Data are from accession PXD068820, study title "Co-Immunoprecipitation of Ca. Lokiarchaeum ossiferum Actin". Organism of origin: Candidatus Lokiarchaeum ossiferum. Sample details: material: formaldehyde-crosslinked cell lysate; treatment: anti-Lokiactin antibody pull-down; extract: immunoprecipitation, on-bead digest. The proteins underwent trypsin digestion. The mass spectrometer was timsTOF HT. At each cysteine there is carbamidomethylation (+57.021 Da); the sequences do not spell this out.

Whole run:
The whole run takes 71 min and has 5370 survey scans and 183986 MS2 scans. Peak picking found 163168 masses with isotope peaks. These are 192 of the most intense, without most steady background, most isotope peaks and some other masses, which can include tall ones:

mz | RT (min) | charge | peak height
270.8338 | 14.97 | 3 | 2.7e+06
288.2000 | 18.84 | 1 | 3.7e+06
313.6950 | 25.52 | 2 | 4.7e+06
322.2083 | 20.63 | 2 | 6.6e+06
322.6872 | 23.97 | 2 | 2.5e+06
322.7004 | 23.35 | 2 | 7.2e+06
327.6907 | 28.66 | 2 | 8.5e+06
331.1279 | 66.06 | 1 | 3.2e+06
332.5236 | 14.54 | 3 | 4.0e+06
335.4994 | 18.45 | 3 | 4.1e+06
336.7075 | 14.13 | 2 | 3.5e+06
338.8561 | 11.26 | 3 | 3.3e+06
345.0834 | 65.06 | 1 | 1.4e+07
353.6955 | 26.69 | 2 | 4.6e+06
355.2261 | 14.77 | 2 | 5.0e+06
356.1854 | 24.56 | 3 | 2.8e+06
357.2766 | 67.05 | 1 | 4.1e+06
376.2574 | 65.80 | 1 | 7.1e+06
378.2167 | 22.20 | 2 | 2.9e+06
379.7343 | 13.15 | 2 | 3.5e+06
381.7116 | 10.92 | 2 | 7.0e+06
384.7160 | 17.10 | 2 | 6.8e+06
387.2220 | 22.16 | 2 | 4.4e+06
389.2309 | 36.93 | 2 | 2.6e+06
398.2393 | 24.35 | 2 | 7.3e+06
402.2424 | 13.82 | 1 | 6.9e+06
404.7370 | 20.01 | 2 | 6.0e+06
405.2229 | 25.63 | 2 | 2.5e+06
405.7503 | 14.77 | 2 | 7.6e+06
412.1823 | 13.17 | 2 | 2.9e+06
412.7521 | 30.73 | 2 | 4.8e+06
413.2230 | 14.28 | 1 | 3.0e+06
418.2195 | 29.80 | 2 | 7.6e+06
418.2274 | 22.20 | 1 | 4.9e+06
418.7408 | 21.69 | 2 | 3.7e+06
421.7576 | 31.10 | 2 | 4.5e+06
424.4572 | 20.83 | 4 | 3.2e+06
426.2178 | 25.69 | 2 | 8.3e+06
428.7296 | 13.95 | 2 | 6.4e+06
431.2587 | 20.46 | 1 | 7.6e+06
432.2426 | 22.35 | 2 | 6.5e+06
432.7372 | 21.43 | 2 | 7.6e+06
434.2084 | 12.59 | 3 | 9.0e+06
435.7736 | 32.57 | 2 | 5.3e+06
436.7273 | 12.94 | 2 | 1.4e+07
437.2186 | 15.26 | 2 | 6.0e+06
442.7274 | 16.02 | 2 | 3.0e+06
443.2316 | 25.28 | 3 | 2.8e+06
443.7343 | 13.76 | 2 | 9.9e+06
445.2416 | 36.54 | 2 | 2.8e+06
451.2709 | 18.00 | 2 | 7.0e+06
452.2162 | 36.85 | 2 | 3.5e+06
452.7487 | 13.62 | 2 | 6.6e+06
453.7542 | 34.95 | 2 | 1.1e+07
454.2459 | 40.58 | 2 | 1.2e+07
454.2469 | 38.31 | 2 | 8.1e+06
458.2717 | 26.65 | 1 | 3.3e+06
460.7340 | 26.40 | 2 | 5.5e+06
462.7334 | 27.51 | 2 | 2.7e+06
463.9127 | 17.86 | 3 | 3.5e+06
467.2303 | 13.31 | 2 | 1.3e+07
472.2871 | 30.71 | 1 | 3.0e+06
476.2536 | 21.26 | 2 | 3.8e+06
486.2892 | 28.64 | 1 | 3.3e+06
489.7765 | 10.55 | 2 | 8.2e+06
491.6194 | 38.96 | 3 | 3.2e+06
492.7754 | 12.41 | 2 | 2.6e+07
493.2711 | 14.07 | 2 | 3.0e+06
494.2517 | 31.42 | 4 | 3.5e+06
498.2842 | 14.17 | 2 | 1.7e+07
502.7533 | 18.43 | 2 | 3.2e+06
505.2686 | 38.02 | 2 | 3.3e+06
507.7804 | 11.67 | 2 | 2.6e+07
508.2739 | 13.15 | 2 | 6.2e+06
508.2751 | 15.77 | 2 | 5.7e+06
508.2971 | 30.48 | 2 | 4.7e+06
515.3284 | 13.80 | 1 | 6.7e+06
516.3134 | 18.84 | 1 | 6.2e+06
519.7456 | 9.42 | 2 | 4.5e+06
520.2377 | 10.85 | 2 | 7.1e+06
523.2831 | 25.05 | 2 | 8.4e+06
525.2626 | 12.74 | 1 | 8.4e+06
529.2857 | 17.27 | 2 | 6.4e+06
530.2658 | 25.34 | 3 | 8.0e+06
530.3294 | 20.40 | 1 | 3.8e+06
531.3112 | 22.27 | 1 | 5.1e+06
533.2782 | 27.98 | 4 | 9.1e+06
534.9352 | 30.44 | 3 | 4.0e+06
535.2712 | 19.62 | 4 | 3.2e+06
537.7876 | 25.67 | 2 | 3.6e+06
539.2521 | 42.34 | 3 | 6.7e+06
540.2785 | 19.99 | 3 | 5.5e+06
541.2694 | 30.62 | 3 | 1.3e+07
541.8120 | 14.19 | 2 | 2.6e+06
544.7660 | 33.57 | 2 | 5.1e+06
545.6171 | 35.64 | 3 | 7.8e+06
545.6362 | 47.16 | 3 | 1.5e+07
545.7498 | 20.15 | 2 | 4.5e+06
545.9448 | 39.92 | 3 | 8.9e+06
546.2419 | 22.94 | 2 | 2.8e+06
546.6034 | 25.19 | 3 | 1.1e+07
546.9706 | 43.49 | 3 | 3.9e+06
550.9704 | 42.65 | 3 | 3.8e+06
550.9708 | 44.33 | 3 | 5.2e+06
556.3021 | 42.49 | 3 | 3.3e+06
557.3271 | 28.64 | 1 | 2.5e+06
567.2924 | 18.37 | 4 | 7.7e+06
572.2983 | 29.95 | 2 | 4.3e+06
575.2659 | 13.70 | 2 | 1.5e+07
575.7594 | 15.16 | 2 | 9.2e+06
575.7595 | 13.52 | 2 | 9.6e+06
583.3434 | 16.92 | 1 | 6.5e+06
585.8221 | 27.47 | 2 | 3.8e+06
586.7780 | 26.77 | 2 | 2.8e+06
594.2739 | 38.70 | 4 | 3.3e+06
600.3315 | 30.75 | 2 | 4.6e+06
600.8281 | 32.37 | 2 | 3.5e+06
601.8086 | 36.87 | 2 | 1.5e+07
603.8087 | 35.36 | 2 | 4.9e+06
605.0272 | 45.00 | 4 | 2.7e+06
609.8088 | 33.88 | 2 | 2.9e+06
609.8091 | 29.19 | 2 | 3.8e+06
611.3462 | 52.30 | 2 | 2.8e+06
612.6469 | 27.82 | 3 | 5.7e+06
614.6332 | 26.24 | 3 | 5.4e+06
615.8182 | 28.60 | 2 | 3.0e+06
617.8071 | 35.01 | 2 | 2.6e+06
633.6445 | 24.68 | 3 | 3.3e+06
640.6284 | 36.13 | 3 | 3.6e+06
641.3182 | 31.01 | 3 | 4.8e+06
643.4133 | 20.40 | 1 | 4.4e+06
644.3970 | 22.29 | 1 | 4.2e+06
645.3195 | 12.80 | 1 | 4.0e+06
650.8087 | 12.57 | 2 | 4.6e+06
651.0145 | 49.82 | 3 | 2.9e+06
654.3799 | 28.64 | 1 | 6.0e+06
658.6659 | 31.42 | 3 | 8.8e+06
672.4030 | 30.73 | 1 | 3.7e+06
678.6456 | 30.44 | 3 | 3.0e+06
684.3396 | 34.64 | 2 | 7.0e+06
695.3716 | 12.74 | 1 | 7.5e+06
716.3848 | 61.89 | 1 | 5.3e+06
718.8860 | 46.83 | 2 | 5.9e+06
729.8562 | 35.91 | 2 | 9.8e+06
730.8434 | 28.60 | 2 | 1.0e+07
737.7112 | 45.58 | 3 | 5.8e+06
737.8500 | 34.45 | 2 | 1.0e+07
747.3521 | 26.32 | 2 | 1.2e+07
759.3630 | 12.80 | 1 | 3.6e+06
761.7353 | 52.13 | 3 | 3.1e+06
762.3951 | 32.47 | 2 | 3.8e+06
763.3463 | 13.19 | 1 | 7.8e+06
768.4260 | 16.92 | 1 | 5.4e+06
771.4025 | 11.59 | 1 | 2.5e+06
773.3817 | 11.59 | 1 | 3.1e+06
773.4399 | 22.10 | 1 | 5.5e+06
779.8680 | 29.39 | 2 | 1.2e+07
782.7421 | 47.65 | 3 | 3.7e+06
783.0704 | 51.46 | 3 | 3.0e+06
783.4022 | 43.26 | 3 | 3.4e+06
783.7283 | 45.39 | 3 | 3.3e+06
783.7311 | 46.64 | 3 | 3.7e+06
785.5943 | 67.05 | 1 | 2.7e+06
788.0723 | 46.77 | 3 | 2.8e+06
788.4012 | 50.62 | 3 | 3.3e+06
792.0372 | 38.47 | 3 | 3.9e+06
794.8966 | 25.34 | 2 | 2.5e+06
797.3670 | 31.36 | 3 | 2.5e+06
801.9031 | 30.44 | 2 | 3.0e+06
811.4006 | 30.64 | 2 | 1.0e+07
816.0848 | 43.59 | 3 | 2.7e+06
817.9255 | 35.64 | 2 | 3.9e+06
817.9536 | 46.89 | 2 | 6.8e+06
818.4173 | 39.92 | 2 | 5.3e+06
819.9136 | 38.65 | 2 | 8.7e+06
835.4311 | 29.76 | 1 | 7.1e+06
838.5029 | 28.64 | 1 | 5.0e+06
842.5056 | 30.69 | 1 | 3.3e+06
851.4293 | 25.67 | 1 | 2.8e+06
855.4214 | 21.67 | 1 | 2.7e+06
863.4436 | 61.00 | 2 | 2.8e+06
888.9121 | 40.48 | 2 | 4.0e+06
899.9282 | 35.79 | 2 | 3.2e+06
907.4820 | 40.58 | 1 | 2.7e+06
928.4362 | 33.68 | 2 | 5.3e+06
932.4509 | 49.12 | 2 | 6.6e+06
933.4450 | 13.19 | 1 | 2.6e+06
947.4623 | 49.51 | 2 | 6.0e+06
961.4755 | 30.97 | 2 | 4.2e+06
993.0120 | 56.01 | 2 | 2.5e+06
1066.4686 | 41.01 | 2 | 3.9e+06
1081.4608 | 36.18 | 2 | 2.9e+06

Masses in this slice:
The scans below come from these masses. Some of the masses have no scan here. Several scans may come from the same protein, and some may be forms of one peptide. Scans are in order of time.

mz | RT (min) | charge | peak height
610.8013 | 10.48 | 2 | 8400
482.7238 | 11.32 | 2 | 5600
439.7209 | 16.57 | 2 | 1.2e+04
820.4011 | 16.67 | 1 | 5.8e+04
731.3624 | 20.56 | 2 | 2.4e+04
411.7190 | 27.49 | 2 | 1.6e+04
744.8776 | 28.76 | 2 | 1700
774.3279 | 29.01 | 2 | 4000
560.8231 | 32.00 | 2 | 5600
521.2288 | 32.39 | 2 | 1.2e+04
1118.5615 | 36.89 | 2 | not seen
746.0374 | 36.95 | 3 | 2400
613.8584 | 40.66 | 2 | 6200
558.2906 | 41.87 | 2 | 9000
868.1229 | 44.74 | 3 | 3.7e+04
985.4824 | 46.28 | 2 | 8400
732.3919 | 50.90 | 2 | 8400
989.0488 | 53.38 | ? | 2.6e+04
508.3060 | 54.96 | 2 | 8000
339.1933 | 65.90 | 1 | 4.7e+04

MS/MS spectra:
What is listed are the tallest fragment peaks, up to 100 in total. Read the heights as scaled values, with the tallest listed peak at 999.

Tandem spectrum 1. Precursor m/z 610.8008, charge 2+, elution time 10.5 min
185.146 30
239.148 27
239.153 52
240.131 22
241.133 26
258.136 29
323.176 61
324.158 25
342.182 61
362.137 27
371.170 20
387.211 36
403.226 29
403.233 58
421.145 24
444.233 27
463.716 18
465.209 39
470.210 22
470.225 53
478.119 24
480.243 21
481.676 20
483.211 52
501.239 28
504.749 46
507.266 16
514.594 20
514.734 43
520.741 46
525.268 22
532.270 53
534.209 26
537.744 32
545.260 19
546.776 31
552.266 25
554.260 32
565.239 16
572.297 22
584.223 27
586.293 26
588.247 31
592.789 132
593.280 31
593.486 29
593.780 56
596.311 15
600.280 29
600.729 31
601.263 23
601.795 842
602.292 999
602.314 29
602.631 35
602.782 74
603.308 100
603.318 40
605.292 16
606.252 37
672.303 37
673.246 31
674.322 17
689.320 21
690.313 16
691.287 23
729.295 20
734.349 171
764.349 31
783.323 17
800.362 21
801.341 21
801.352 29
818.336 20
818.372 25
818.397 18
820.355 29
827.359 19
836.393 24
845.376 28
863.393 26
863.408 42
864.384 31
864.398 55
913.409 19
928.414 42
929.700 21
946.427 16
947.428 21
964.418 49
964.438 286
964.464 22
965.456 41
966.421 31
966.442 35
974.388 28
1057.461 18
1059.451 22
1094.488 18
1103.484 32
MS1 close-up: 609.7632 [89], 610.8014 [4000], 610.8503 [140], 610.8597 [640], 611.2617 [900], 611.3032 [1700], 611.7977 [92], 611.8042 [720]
Top candidate: QKTEMAEQQK
Probability: 0.99
Not ruled out: none close
Protein: Chromosome partition protein Smc (NEF87_000731, A0ABY6HPH9)
Explained peaks: 239.15 is b2-H2O, 240.13 is b2-NH3, 362.14 is int TEM, 403.23 is y3, 465.21 is b8-NH3^2, 470.23 is b4-NH3, 532.27 is y4, 537.74 is b9^2, 546.78 is y9^2, 586.29 is y5-NH3, 600.28 is b5-H2O, 601.26 is b5-NH3, 601.80 is precursor-H2O^2, 602.29 is precursor-NH3^2, 603.31 is y5, 672.30 is b6-NH3, 689.32 is b6, 734.35 is y6, 800.36 is b7-H2O, 801.34 is b7-NH3, 818.37 is b7, 845.38 is y7-H2O, 863.39 is y7, 928.41 is b8-H2O, 946.43 is b8, 947.43 is y8-NH3, 964.44 is y8, 1057.46 is b9-NH3

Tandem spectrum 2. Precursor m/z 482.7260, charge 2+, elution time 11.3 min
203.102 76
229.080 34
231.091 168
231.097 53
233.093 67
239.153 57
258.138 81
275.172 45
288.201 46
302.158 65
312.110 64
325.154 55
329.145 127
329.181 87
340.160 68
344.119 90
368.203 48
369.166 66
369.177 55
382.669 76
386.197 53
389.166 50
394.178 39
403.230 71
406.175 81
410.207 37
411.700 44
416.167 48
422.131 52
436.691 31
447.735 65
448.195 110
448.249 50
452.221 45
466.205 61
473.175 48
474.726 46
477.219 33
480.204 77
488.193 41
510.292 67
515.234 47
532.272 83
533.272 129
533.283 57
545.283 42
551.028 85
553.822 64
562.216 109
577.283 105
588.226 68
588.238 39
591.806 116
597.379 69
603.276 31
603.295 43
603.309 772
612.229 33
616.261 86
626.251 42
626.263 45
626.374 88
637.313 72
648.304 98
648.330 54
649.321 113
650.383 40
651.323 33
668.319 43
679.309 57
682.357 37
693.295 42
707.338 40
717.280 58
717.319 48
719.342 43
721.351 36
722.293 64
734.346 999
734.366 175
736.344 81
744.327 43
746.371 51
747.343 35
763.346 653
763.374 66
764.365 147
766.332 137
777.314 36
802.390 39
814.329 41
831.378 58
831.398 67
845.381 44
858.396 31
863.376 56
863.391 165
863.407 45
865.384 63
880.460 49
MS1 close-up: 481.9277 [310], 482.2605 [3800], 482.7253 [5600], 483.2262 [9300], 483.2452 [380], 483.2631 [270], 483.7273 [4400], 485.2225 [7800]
Against scan 1, the neutral mass is about 256.15 Da lighter. Recurring here: scan 1's y3, y4, y5, y6 and y7. Shifted by that mass: scan 1's b7 to 562.22 (b5 here).
Top candidate: TEMAEQQK
Probability: 0.99
Not ruled out: none close
Protein: Chromosome partition protein Smc (NEF87_000731, A0ABY6HPH9)
Explained peaks: 203.10 is a2, 231.10 is b2, 275.17 is y2, 302.16 is y5^2, 329.15 is int AEQ, 403.23 is y3, 532.27 is y4, 562.22 is b5, 603.31 is y5, 717.32 is y6-NH3, 734.35 is y6, 845.38 is y7-H2O, 863.39 is y7

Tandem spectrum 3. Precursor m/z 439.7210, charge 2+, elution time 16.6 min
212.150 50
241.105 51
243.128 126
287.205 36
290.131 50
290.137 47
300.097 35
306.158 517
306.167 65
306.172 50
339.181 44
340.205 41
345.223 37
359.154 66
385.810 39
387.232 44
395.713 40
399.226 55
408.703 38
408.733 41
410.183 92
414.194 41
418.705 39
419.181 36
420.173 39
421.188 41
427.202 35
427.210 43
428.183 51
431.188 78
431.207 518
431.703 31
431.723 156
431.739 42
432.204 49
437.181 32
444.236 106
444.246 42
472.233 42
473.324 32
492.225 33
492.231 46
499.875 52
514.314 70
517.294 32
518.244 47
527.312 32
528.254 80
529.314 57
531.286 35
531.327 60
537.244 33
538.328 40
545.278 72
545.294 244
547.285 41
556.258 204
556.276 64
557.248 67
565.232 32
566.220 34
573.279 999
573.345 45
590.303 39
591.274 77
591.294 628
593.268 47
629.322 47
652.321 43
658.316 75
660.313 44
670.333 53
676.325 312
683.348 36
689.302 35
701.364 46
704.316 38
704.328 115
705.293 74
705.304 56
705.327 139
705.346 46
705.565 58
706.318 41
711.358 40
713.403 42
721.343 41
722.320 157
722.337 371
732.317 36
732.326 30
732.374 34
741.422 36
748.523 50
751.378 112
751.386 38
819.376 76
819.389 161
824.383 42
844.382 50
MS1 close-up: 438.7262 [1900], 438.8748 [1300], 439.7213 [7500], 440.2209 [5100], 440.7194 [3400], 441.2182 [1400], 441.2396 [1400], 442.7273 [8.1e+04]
Top candidate: RMVGEMR
Probability: 0.98
Not ruled out: none close
Protein: Chromosome partition protein Smc (NEF87_000731, A0ABY6HPH9)
Explained peaks: 306.16 is y2, 427.21 is b4-NH3, 431.21 is precursor-NH3^2, 444.24 is b4, 492.23 is y4, 556.26 is b5-NH3, 573.28 is b5, 591.29 is y5, 676.33 is a6, 704.33 is b6, 705.30 is y6-NH3, 722.34 is y6

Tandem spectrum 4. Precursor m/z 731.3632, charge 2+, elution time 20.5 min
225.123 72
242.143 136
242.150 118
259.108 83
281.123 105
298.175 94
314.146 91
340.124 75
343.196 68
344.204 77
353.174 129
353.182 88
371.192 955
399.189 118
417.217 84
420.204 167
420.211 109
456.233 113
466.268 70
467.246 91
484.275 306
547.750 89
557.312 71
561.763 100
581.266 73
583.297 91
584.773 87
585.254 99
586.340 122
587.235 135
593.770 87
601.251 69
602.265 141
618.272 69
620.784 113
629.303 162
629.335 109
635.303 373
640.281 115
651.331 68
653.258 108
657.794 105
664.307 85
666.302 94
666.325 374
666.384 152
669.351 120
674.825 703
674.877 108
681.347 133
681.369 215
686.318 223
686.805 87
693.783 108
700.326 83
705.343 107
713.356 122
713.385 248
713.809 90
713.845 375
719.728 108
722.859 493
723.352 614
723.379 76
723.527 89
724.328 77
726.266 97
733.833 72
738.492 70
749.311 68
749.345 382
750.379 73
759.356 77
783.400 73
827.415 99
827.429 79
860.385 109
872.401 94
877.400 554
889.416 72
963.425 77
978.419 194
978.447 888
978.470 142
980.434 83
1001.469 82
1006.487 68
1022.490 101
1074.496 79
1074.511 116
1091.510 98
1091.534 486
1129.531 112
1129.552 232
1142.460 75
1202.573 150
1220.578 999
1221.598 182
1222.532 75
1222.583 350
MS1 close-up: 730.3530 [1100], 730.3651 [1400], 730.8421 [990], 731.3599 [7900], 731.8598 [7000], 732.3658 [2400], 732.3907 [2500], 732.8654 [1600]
Top candidate: IQELTQNSQSADK
Probability: 0.99
Not ruled out: none close
Protein: Chromosome partition protein Smc (NEF87_000731, A0ABY6HPH9)
Explained peaks: 225.12 is b2-NH3, 242.15 is b2, 343.20 is a3, 353.18 is b3-H2O, 371.19 is b3, 420.21 is y4, 466.27 is b4-H2O, 467.25 is b4-NH3, 484.28 is b4, 618.27 is y6-NH3, 635.30 is y6, 666.30 is y12-NH3^2, 674.83 is y12^2, 713.39 is b6, 722.86 is precursor-NH3^2, 749.35 is y7, 827.43 is b7, 860.39 is y8-NH3, 877.40 is y8, 978.45 is y9, 1074.51 is y10-NH3, 1091.53 is y10, 1129.55 is b10, 1202.57 is y11-H2O, 1220.58 is y11

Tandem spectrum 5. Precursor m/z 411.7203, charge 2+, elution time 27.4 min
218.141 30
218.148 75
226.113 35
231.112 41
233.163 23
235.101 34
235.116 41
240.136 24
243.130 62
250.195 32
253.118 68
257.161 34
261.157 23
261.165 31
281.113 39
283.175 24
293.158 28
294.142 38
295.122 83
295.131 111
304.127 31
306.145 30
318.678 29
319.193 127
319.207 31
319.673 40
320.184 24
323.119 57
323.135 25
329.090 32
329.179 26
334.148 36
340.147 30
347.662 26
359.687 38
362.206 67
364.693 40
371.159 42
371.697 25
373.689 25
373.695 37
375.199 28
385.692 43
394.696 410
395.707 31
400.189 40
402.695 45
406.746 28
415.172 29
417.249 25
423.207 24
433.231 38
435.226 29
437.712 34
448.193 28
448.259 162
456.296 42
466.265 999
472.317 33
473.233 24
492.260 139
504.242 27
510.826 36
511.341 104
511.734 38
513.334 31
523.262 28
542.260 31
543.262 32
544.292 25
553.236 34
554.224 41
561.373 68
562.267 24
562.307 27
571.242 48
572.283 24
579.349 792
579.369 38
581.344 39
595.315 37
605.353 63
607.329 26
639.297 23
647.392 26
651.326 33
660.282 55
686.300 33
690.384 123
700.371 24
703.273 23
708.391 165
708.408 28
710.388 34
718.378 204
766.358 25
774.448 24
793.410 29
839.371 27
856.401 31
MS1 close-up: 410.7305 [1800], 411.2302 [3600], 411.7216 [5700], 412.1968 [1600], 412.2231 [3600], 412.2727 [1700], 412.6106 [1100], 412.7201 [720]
Top candidate: NELFTAK
Probability: 0.99
Not ruled out: none close
Protein: Chromosome partition protein Smc (NEF87_000731, A0ABY6HPH9)
Explained peaks: 218.15 is y2, 319.19 is y3, 329.18 is a3, 340.15 is b3-NH3, 362.21 is int LFT, 448.26 is y4-H2O, 466.27 is y4, 504.24 is b4, 579.35 is y5, 690.38 is y6-H2O, 708.39 is y6

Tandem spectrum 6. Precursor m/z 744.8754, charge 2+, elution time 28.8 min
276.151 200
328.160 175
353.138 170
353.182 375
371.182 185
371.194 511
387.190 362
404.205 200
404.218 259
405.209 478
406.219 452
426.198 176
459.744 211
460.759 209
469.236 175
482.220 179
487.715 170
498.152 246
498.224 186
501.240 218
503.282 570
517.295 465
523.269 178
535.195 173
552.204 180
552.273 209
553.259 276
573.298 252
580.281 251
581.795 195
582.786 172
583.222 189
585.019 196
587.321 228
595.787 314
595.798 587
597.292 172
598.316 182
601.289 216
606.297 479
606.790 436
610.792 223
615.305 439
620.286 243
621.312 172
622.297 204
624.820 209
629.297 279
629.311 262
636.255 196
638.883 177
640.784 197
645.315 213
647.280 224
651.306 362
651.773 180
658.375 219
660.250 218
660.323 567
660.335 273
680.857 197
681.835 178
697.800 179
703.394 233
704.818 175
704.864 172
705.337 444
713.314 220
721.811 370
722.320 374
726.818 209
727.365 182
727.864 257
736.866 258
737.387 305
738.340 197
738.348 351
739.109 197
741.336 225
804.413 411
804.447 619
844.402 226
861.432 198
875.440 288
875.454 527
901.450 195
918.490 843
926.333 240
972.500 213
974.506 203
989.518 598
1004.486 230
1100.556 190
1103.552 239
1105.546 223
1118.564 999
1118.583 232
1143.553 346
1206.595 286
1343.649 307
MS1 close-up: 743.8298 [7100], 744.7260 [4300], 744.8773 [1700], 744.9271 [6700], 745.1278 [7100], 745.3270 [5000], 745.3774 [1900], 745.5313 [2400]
Top candidate: ELQEANTSIVQEK
Probability: 0.99
Not ruled out: none close
Protein: Chromosome partition protein Smc (NEF87_000731, A0ABY6HPH9)
Explained peaks: 276.15 is y2, 353.18 is b3-H2O, 371.19 is b3, 387.19 is y3-NH3, 404.22 is y3, 459.74 is y8^2, 482.22 is b4-H2O, 503.28 is y4, 553.26 is b5-H2O, 615.31 is y11-NH3^2, 703.39 is y6, 804.45 is y7, 901.45 is y8-NH3, 918.49 is y8, 972.50 is y9-NH3, 989.52 is y9, 1100.56 is y10-H2O, 1118.56 is y10
Likely co-fragmented peptide: GIESEIQKEEAEK (2+), giving 629.31 is b6, 861.43 is y7, 1103.55 is y9, 1143.55 is b10

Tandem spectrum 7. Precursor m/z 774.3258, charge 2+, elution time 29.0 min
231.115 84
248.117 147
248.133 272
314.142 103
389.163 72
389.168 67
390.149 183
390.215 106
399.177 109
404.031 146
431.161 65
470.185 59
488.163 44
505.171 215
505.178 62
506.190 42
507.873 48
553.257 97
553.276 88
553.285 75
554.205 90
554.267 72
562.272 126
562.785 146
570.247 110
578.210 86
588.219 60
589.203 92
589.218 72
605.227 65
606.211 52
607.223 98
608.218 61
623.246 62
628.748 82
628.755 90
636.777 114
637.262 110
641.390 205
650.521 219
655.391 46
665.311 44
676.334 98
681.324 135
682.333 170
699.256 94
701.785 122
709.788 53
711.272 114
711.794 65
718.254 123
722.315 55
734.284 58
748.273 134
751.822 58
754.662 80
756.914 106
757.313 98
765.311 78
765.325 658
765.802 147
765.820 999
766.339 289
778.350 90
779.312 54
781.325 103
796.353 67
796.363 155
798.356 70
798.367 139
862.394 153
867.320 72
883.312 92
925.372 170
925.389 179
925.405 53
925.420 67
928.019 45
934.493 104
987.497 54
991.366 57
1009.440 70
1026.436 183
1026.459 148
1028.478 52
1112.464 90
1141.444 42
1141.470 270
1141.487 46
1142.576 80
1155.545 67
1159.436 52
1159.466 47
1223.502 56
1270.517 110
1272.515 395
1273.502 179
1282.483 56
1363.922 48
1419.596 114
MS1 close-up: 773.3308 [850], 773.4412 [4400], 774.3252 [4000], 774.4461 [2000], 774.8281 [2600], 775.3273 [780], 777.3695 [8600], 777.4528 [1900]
Top candidate: QFMDTEDQYQSR
Probability: 0.99
Not ruled out: none close
Protein: Chromosome partition protein Smc (NEF87_000731, A0ABY6HPH9)
Explained peaks: 389.16 is b3-H2O, 390.15 is b3-NH3, 390.22 is y3, 505.18 is b4-NH3, 553.28 is y4, 605.23 is b5-H2O, 606.21 is b5-NH3, 623.25 is b5, 681.32 is y5, 701.79 is y11-NH3^2, 734.28 is b6-H2O, 765.33 is precursor-H2O^2, 765.82 is precursor-NH3^2, 778.35 is y6-H2O, 796.36 is y6, 867.32 is b7, 925.41 is y7, 1009.44 is y8-NH3, 1026.46 is y8, 1141.47 is y9, 1272.52 is y10, 1419.60 is y11

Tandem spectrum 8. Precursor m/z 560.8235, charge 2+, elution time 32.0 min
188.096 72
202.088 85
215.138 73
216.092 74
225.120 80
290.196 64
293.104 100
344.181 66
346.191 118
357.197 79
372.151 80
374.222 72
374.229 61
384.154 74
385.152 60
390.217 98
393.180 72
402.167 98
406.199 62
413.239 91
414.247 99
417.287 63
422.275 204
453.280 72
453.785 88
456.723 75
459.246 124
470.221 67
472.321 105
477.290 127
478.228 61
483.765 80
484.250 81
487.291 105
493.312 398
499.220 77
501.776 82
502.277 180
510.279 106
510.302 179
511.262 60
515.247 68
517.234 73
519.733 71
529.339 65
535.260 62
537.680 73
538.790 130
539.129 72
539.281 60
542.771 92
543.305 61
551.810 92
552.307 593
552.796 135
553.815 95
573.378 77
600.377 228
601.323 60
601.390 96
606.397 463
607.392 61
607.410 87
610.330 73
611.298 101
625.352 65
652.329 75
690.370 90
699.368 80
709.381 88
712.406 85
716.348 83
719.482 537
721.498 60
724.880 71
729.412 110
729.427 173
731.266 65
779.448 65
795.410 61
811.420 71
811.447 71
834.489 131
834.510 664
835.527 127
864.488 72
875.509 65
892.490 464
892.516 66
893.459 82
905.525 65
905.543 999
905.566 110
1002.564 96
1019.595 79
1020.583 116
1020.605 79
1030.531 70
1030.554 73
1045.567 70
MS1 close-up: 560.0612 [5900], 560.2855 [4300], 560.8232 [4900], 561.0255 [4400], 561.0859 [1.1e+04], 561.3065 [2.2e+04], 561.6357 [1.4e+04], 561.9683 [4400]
Top candidate: TNADLIAFKK
Probability: 0.99
Not ruled out: none close
Protein: Chromosome partition protein Smc (NEF87_000731, A0ABY6HPH9)
Explained peaks: 384.15 is b4-H2O, 402.17 is b4, 413.24 is int ADLI, 422.28 is y3, 453.28 is y8^2, 493.31 is y4, 501.78 is y9-NH3^2, 510.30 is y9^2, 515.25 is b5, 551.81 is precursor-H2O^2, 552.31 is precursor-NH3^2, 606.40 is y5, 610.33 is b6-H2O, 611.30 is b6-NH3, 699.37 is b7, 719.48 is y6, 834.51 is y7, 905.54 is y8, 1002.56 is y9-NH3, 1019.60 is y9, 1020.61 is y9 isotope

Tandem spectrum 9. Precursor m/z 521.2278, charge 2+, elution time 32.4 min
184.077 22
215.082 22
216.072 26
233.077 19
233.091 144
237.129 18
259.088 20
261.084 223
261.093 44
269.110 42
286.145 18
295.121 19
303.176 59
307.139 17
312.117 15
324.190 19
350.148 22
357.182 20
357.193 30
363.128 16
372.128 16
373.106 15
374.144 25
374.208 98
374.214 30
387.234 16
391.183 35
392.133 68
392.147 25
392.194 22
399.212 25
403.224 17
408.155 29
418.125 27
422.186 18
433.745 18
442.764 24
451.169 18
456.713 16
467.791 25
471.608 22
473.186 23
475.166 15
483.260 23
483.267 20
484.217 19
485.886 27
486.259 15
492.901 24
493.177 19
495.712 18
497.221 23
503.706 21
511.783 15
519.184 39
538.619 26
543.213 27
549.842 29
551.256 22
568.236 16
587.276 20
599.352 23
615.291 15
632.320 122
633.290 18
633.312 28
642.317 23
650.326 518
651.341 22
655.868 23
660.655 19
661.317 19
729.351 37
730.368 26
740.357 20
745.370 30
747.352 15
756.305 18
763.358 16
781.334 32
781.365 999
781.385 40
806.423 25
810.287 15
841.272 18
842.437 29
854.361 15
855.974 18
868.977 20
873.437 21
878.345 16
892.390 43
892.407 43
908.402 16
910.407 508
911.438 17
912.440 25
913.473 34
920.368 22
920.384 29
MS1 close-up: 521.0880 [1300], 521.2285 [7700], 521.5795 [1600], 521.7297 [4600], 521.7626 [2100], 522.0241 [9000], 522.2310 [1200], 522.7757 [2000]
Top candidate: MEMEFAQR
Probability: 0.98
Not ruled out: none close
Protein: Chromosome partition protein Smc (NEF87_000731, A0ABY6HPH9)
Explained peaks: 233.09 is a2, 261.09 is b2, 303.18 is y2, 357.19 is y3-NH3, 374.21 is y3, 391.18 is y6^2, 392.13 is b3, 632.32 is y5-H2O, 633.29 is y5-NH3, 650.33 is y5, 763.36 is y6-H2O, 781.37 is y6, 892.39 is y7-H2O, 910.41 is y7

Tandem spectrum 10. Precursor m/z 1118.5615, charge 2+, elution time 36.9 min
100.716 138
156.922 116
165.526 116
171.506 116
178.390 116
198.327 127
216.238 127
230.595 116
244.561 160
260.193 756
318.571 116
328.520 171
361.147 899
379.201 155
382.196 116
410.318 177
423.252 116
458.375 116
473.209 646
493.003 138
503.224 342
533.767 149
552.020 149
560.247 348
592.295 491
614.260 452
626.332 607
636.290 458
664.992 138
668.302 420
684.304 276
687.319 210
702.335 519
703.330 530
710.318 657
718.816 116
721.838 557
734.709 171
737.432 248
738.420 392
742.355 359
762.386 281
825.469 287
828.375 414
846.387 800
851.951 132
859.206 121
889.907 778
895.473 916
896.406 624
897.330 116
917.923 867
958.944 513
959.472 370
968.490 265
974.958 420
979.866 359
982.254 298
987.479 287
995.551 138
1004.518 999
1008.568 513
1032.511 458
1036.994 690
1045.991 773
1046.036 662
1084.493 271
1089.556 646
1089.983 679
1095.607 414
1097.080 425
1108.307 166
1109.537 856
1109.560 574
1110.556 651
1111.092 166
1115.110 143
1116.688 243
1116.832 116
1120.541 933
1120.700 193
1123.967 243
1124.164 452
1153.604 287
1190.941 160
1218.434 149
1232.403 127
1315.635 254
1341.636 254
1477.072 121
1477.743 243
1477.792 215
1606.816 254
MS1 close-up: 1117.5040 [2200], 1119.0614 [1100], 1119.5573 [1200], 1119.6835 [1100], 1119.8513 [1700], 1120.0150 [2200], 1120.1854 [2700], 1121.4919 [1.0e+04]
Top candidate: TQAGMAAAGSHTGSLASNYTVLK
Probability: 0.95
Not ruled out: none close
Protein: Acetate--CoA ligase [ADP-forming] II subunit alpha (NEF87_005013, A0ABY6HYW5)
Explained peaks: 260.19 is y2, 560.25 is b6, 614.26 is b7-NH3, 684.30 is b8-H2O, 702.34 is b8, 737.43 is y6, 828.38 is b10-H2O, 846.39 is b10, 895.47 is y8, 959.47 is y20-H2O^2, 968.49 is y20^2, 1008.57 is y9, 1036.99 is b22-NH3^2, 1084.49 is b12, 1095.61 is y10, 1109.56 is precursor-H2O^2, 1341.64 is b15, 1477.74 is y14

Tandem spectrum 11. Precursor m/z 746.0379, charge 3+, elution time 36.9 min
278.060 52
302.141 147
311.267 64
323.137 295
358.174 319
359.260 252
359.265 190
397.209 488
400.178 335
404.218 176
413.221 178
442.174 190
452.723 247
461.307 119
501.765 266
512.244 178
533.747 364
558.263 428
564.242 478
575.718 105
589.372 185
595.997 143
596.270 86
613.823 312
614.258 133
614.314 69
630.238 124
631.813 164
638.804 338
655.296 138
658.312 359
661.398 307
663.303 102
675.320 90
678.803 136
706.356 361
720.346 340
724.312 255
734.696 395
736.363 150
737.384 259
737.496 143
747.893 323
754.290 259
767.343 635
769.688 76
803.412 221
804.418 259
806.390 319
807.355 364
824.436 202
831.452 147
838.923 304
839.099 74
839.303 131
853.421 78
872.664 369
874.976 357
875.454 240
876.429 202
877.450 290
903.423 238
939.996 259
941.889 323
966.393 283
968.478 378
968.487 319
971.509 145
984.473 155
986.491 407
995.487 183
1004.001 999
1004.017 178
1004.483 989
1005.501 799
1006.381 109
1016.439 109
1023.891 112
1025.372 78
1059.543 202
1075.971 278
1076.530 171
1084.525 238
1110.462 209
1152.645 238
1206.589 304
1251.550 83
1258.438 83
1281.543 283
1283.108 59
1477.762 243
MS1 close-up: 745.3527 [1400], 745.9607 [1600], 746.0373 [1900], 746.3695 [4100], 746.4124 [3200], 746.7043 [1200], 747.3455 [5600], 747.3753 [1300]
Top candidate: TQAGMAAAGSHTGSLASNYTVLK
Probability: 0.90
Not ruled out: none close
Protein: Acetate--CoA ligase [ADP-forming] II subunit alpha (NEF87_005013, A0ABY6HYW5)
Explained peaks: 358.17 is b4, 359.27 is y3, 404.22 is y7-NH3^2, 533.75 is b12-H2O^2, 614.26 is b7-NH3, 803.41 is y16^2, 807.36 is b18^2, 824.44 is y7, 838.92 is y17^2, 966.39 is b11-NH3, 968.49 is y20^2, 995.49 is y21-NH3^2, 1004.00 is y21^2, 1152.65 is y11, 1477.76 is y14

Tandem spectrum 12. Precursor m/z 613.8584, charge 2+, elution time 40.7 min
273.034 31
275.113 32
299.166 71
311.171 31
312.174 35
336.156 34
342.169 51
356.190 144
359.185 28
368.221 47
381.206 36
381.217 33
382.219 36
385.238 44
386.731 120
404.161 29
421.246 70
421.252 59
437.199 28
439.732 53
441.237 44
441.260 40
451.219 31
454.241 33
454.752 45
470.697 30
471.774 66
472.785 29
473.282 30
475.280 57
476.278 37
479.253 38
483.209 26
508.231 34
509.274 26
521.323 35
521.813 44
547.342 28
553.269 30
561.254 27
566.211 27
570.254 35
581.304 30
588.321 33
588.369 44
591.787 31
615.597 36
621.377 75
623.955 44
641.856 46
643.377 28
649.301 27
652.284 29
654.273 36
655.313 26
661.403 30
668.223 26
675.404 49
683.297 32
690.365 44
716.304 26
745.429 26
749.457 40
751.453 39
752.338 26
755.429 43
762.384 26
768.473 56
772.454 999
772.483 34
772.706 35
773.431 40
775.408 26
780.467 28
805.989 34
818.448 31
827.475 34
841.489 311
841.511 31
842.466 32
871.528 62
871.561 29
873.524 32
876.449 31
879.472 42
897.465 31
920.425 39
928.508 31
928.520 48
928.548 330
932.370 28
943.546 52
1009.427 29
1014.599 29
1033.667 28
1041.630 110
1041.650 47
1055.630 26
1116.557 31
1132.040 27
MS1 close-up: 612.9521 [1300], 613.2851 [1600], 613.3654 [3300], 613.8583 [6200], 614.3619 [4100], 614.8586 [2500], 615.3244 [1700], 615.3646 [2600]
Top candidate: NALGVPSITVQK
Probability: 0.99
Not ruled out: none close
Protein: Chromosome partition protein Smc (NEF87_000731, A0ABY6HPH9)
Explained peaks: 299.17 is b3, 356.19 is b4, 386.73 is y7^2, 475.28 is y4, 521.32 is y10^2, 588.37 is y5, 675.40 is y6, 755.43 is y7-NH3, 772.45 is y7, 871.53 is y8, 928.55 is y9, 1041.63 is y10

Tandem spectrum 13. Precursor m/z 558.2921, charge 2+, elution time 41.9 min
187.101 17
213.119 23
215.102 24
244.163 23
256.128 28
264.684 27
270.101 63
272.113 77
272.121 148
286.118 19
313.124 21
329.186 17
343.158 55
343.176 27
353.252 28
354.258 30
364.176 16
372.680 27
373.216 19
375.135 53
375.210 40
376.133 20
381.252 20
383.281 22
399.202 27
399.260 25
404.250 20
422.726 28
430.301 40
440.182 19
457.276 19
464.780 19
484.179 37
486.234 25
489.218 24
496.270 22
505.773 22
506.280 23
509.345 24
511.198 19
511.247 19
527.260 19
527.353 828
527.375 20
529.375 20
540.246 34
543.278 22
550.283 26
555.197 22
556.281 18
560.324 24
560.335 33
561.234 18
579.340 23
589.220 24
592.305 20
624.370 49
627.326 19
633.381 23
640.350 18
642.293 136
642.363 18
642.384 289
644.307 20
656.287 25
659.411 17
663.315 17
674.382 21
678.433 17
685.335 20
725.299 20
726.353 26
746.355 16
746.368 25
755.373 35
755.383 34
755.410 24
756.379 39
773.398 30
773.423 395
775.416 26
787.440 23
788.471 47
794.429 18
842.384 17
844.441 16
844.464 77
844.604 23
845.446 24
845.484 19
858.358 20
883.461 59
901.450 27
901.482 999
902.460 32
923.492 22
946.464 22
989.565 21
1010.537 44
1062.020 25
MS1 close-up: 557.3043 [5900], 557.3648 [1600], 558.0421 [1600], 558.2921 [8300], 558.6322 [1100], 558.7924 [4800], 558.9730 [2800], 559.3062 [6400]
Top candidate: DVGAMDPGLLK
Probability: 0.99
Not ruled out: none close
Protein: Chromosome partition protein Smc (NEF87_000731, A0ABY6HPH9)
Explained peaks: 215.10 is b2, 272.12 is b3, 343.16 is b4, 375.14 is int GAMD, 422.73 is y8^2, 430.30 is y4, 527.35 is y5, 561.23 is a6, 589.22 is b6, 624.37 is y6-H2O, 642.38 is y6, 725.30 is b8-H2O, 755.41 is y7-H2O, 773.42 is y7, 844.46 is y8, 883.46 is y9-H2O, 901.48 is y9

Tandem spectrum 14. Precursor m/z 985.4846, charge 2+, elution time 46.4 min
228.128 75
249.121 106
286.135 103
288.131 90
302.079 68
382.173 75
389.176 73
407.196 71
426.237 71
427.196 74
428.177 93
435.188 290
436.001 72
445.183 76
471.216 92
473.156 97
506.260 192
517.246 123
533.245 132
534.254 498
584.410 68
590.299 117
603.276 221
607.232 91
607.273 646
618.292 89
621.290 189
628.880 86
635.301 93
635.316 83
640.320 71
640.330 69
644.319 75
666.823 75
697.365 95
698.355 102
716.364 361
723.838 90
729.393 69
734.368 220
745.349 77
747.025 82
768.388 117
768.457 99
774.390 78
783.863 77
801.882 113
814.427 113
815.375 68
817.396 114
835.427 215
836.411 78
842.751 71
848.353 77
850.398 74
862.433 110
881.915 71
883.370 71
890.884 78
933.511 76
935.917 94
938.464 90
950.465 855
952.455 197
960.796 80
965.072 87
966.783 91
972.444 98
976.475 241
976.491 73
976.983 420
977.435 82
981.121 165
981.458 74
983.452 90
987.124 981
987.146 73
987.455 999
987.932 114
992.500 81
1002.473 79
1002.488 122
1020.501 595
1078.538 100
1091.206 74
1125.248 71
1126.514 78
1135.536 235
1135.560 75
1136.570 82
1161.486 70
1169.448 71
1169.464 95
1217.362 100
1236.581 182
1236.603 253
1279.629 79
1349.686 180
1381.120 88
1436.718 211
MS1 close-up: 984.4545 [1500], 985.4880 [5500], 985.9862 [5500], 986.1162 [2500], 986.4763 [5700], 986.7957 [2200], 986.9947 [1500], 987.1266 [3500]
Top candidate: no peptide assigned

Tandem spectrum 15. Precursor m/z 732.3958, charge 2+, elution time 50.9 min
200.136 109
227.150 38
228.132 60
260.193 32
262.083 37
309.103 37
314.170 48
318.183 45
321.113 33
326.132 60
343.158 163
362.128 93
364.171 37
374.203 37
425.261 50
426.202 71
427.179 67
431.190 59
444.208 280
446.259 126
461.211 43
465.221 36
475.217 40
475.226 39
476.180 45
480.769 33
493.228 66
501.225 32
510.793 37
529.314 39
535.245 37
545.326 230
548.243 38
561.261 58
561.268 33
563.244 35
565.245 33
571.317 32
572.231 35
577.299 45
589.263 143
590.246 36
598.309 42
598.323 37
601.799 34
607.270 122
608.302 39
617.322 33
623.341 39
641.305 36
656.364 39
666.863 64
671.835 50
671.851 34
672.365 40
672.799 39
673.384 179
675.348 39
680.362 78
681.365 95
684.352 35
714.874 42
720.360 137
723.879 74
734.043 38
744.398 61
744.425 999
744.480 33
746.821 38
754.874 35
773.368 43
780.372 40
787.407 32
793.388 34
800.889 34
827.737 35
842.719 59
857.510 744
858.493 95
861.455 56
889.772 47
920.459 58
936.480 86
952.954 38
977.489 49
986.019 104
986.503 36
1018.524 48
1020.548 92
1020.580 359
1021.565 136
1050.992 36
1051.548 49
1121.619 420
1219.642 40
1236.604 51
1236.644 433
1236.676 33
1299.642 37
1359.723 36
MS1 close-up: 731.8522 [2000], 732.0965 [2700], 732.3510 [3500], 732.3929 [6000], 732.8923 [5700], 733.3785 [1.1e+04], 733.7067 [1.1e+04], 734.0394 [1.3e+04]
Top candidate: NLDTYIAQVGELK
Probability: 0.99
Not ruled out: none close
Protein: Chromosome partition protein Smc (NEF87_000731, A0ABY6HPH9)
Explained peaks: 200.14 is a2, 228.13 is b2, 260.19 is y2, 326.13 is b3-NH3, 343.16 is b3, 426.20 is b4-H2O, 427.18 is b4-NH3, 444.21 is b4, 446.26 is y4, 493.23 is int LDTY, 510.79 is y9^2, 545.33 is y5, 589.26 is b5-H2O, 590.25 is b5-NH3, 607.27 is b5, 656.36 is y6-NH3, 666.86 is y12-NH3^2, 673.38 is y6, 720.36 is b6, 723.88 is precursor-NH3^2, 744.43 is y7, 773.37 is b7-H2O, 857.51 is y8, 1018.52 is b9, 1020.58 is y9, 1121.62 is y10, 1219.64 is y11-NH3, 1236.64 is y11, 1299.64 is b12-H2O

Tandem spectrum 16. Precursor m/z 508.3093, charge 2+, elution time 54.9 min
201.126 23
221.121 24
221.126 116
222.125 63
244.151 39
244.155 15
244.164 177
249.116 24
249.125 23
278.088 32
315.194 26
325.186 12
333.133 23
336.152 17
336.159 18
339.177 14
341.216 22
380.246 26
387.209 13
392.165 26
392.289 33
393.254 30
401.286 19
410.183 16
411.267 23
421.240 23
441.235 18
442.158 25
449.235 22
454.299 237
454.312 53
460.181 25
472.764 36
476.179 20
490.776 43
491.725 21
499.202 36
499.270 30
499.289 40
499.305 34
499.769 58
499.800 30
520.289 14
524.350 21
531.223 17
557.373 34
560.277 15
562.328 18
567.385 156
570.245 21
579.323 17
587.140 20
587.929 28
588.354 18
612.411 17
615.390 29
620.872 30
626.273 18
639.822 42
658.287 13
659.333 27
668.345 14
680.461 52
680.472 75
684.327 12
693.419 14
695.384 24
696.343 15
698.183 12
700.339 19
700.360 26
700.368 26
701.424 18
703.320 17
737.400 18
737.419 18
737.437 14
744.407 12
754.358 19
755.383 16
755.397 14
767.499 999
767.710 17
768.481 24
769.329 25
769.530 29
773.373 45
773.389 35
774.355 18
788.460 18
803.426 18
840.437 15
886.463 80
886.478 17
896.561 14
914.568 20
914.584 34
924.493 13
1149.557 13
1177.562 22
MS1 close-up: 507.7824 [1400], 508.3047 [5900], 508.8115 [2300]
Top candidate: TFSLLPLPK
Probability: 0.99
Not ruled out: none close
Protein: Acetate--CoA ligase [ADP-forming] II subunit alpha (NEF87_005013, A0ABY6HYW5)
Explained peaks: 221.13 is a2, 244.16 is y2, 249.13 is b2, 336.15 is b3, 421.24 is a4, 449.24 is b4, 454.30 is y4, 499.31 is precursor-H2O^2, 499.80 is precursor-NH3^2, 562.33 is b5, 567.39 is y5, 680.47 is y6, 767.50 is y7, 896.56 is y8-H2O, 914.57 is y8

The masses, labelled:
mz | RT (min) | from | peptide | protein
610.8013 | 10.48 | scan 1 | QKTEMAEQQK | Chromosome partition protein Smc (A0ABY6HPH9)
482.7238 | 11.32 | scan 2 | TEMAEQQK | Chromosome partition protein Smc (A0ABY6HPH9)
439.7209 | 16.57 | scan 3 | RMVGEMR | Chromosome partition protein Smc (A0ABY6HPH9)
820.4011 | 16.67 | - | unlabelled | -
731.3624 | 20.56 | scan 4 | IQELTQNSQSADK | Chromosome partition protein Smc (A0ABY6HPH9)
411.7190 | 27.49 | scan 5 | NELFTAK | Chromosome partition protein Smc (A0ABY6HPH9)
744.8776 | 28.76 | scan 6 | ELQEANTSIVQEK | Chromosome partition protein Smc (A0ABY6HPH9)
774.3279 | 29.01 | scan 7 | QFMDTEDQYQSR | Chromosome partition protein Smc (A0ABY6HPH9)
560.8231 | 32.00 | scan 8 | TNADLIAFKK | Chromosome partition protein Smc (A0ABY6HPH9)
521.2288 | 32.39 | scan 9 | MEMEFAQR | Chromosome partition protein Smc (A0ABY6HPH9)
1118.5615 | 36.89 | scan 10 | TQAGMAAAGSHTGSLASNYTVLK | Acetate--CoA ligase [ADP-forming] II subunit alpha (A0ABY6HYW5)
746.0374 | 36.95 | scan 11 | TQAGMAAAGSHTGSLASNYTVLK | Acetate--CoA ligase [ADP-forming] II subunit alpha (A0ABY6HYW5)
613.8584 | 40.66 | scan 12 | NALGVPSITVQK | Chromosome partition protein Smc (A0ABY6HPH9)
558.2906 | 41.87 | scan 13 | DVGAMDPGLLK | Chromosome partition protein Smc (A0ABY6HPH9)
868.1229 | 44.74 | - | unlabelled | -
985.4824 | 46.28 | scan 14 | unlabelled | -
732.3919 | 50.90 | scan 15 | NLDTYIAQVGELK | Chromosome partition protein Smc (A0ABY6HPH9)
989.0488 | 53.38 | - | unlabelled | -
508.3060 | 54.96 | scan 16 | TFSLLPLPK | Acetate--CoA ligase [ADP-forming] II subunit alpha (A0ABY6HYW5)
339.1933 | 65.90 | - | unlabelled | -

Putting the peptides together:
- Scans 1, 2, 3, 4, 5, 6, 7, 8, 9, 12, 13 and 15: 12 peptides of Chromosome partition protein Smc (NEF87_000731, A0ABY6HPH9). These scans cover residues 37-46, 70-76, 113-125, 159-166, 173-184, 241-253, 290-296, 317-329, 365-374 and 404-426 of its 452 residues.
- Scans 10, 11 and 16: 2 peptides of Acetate--CoA ligase [ADP-forming] II subunit alpha (NEF87_005013, A0ABY6HYW5). These scans cover residues 242-264 and 287-295 of its 456 residues.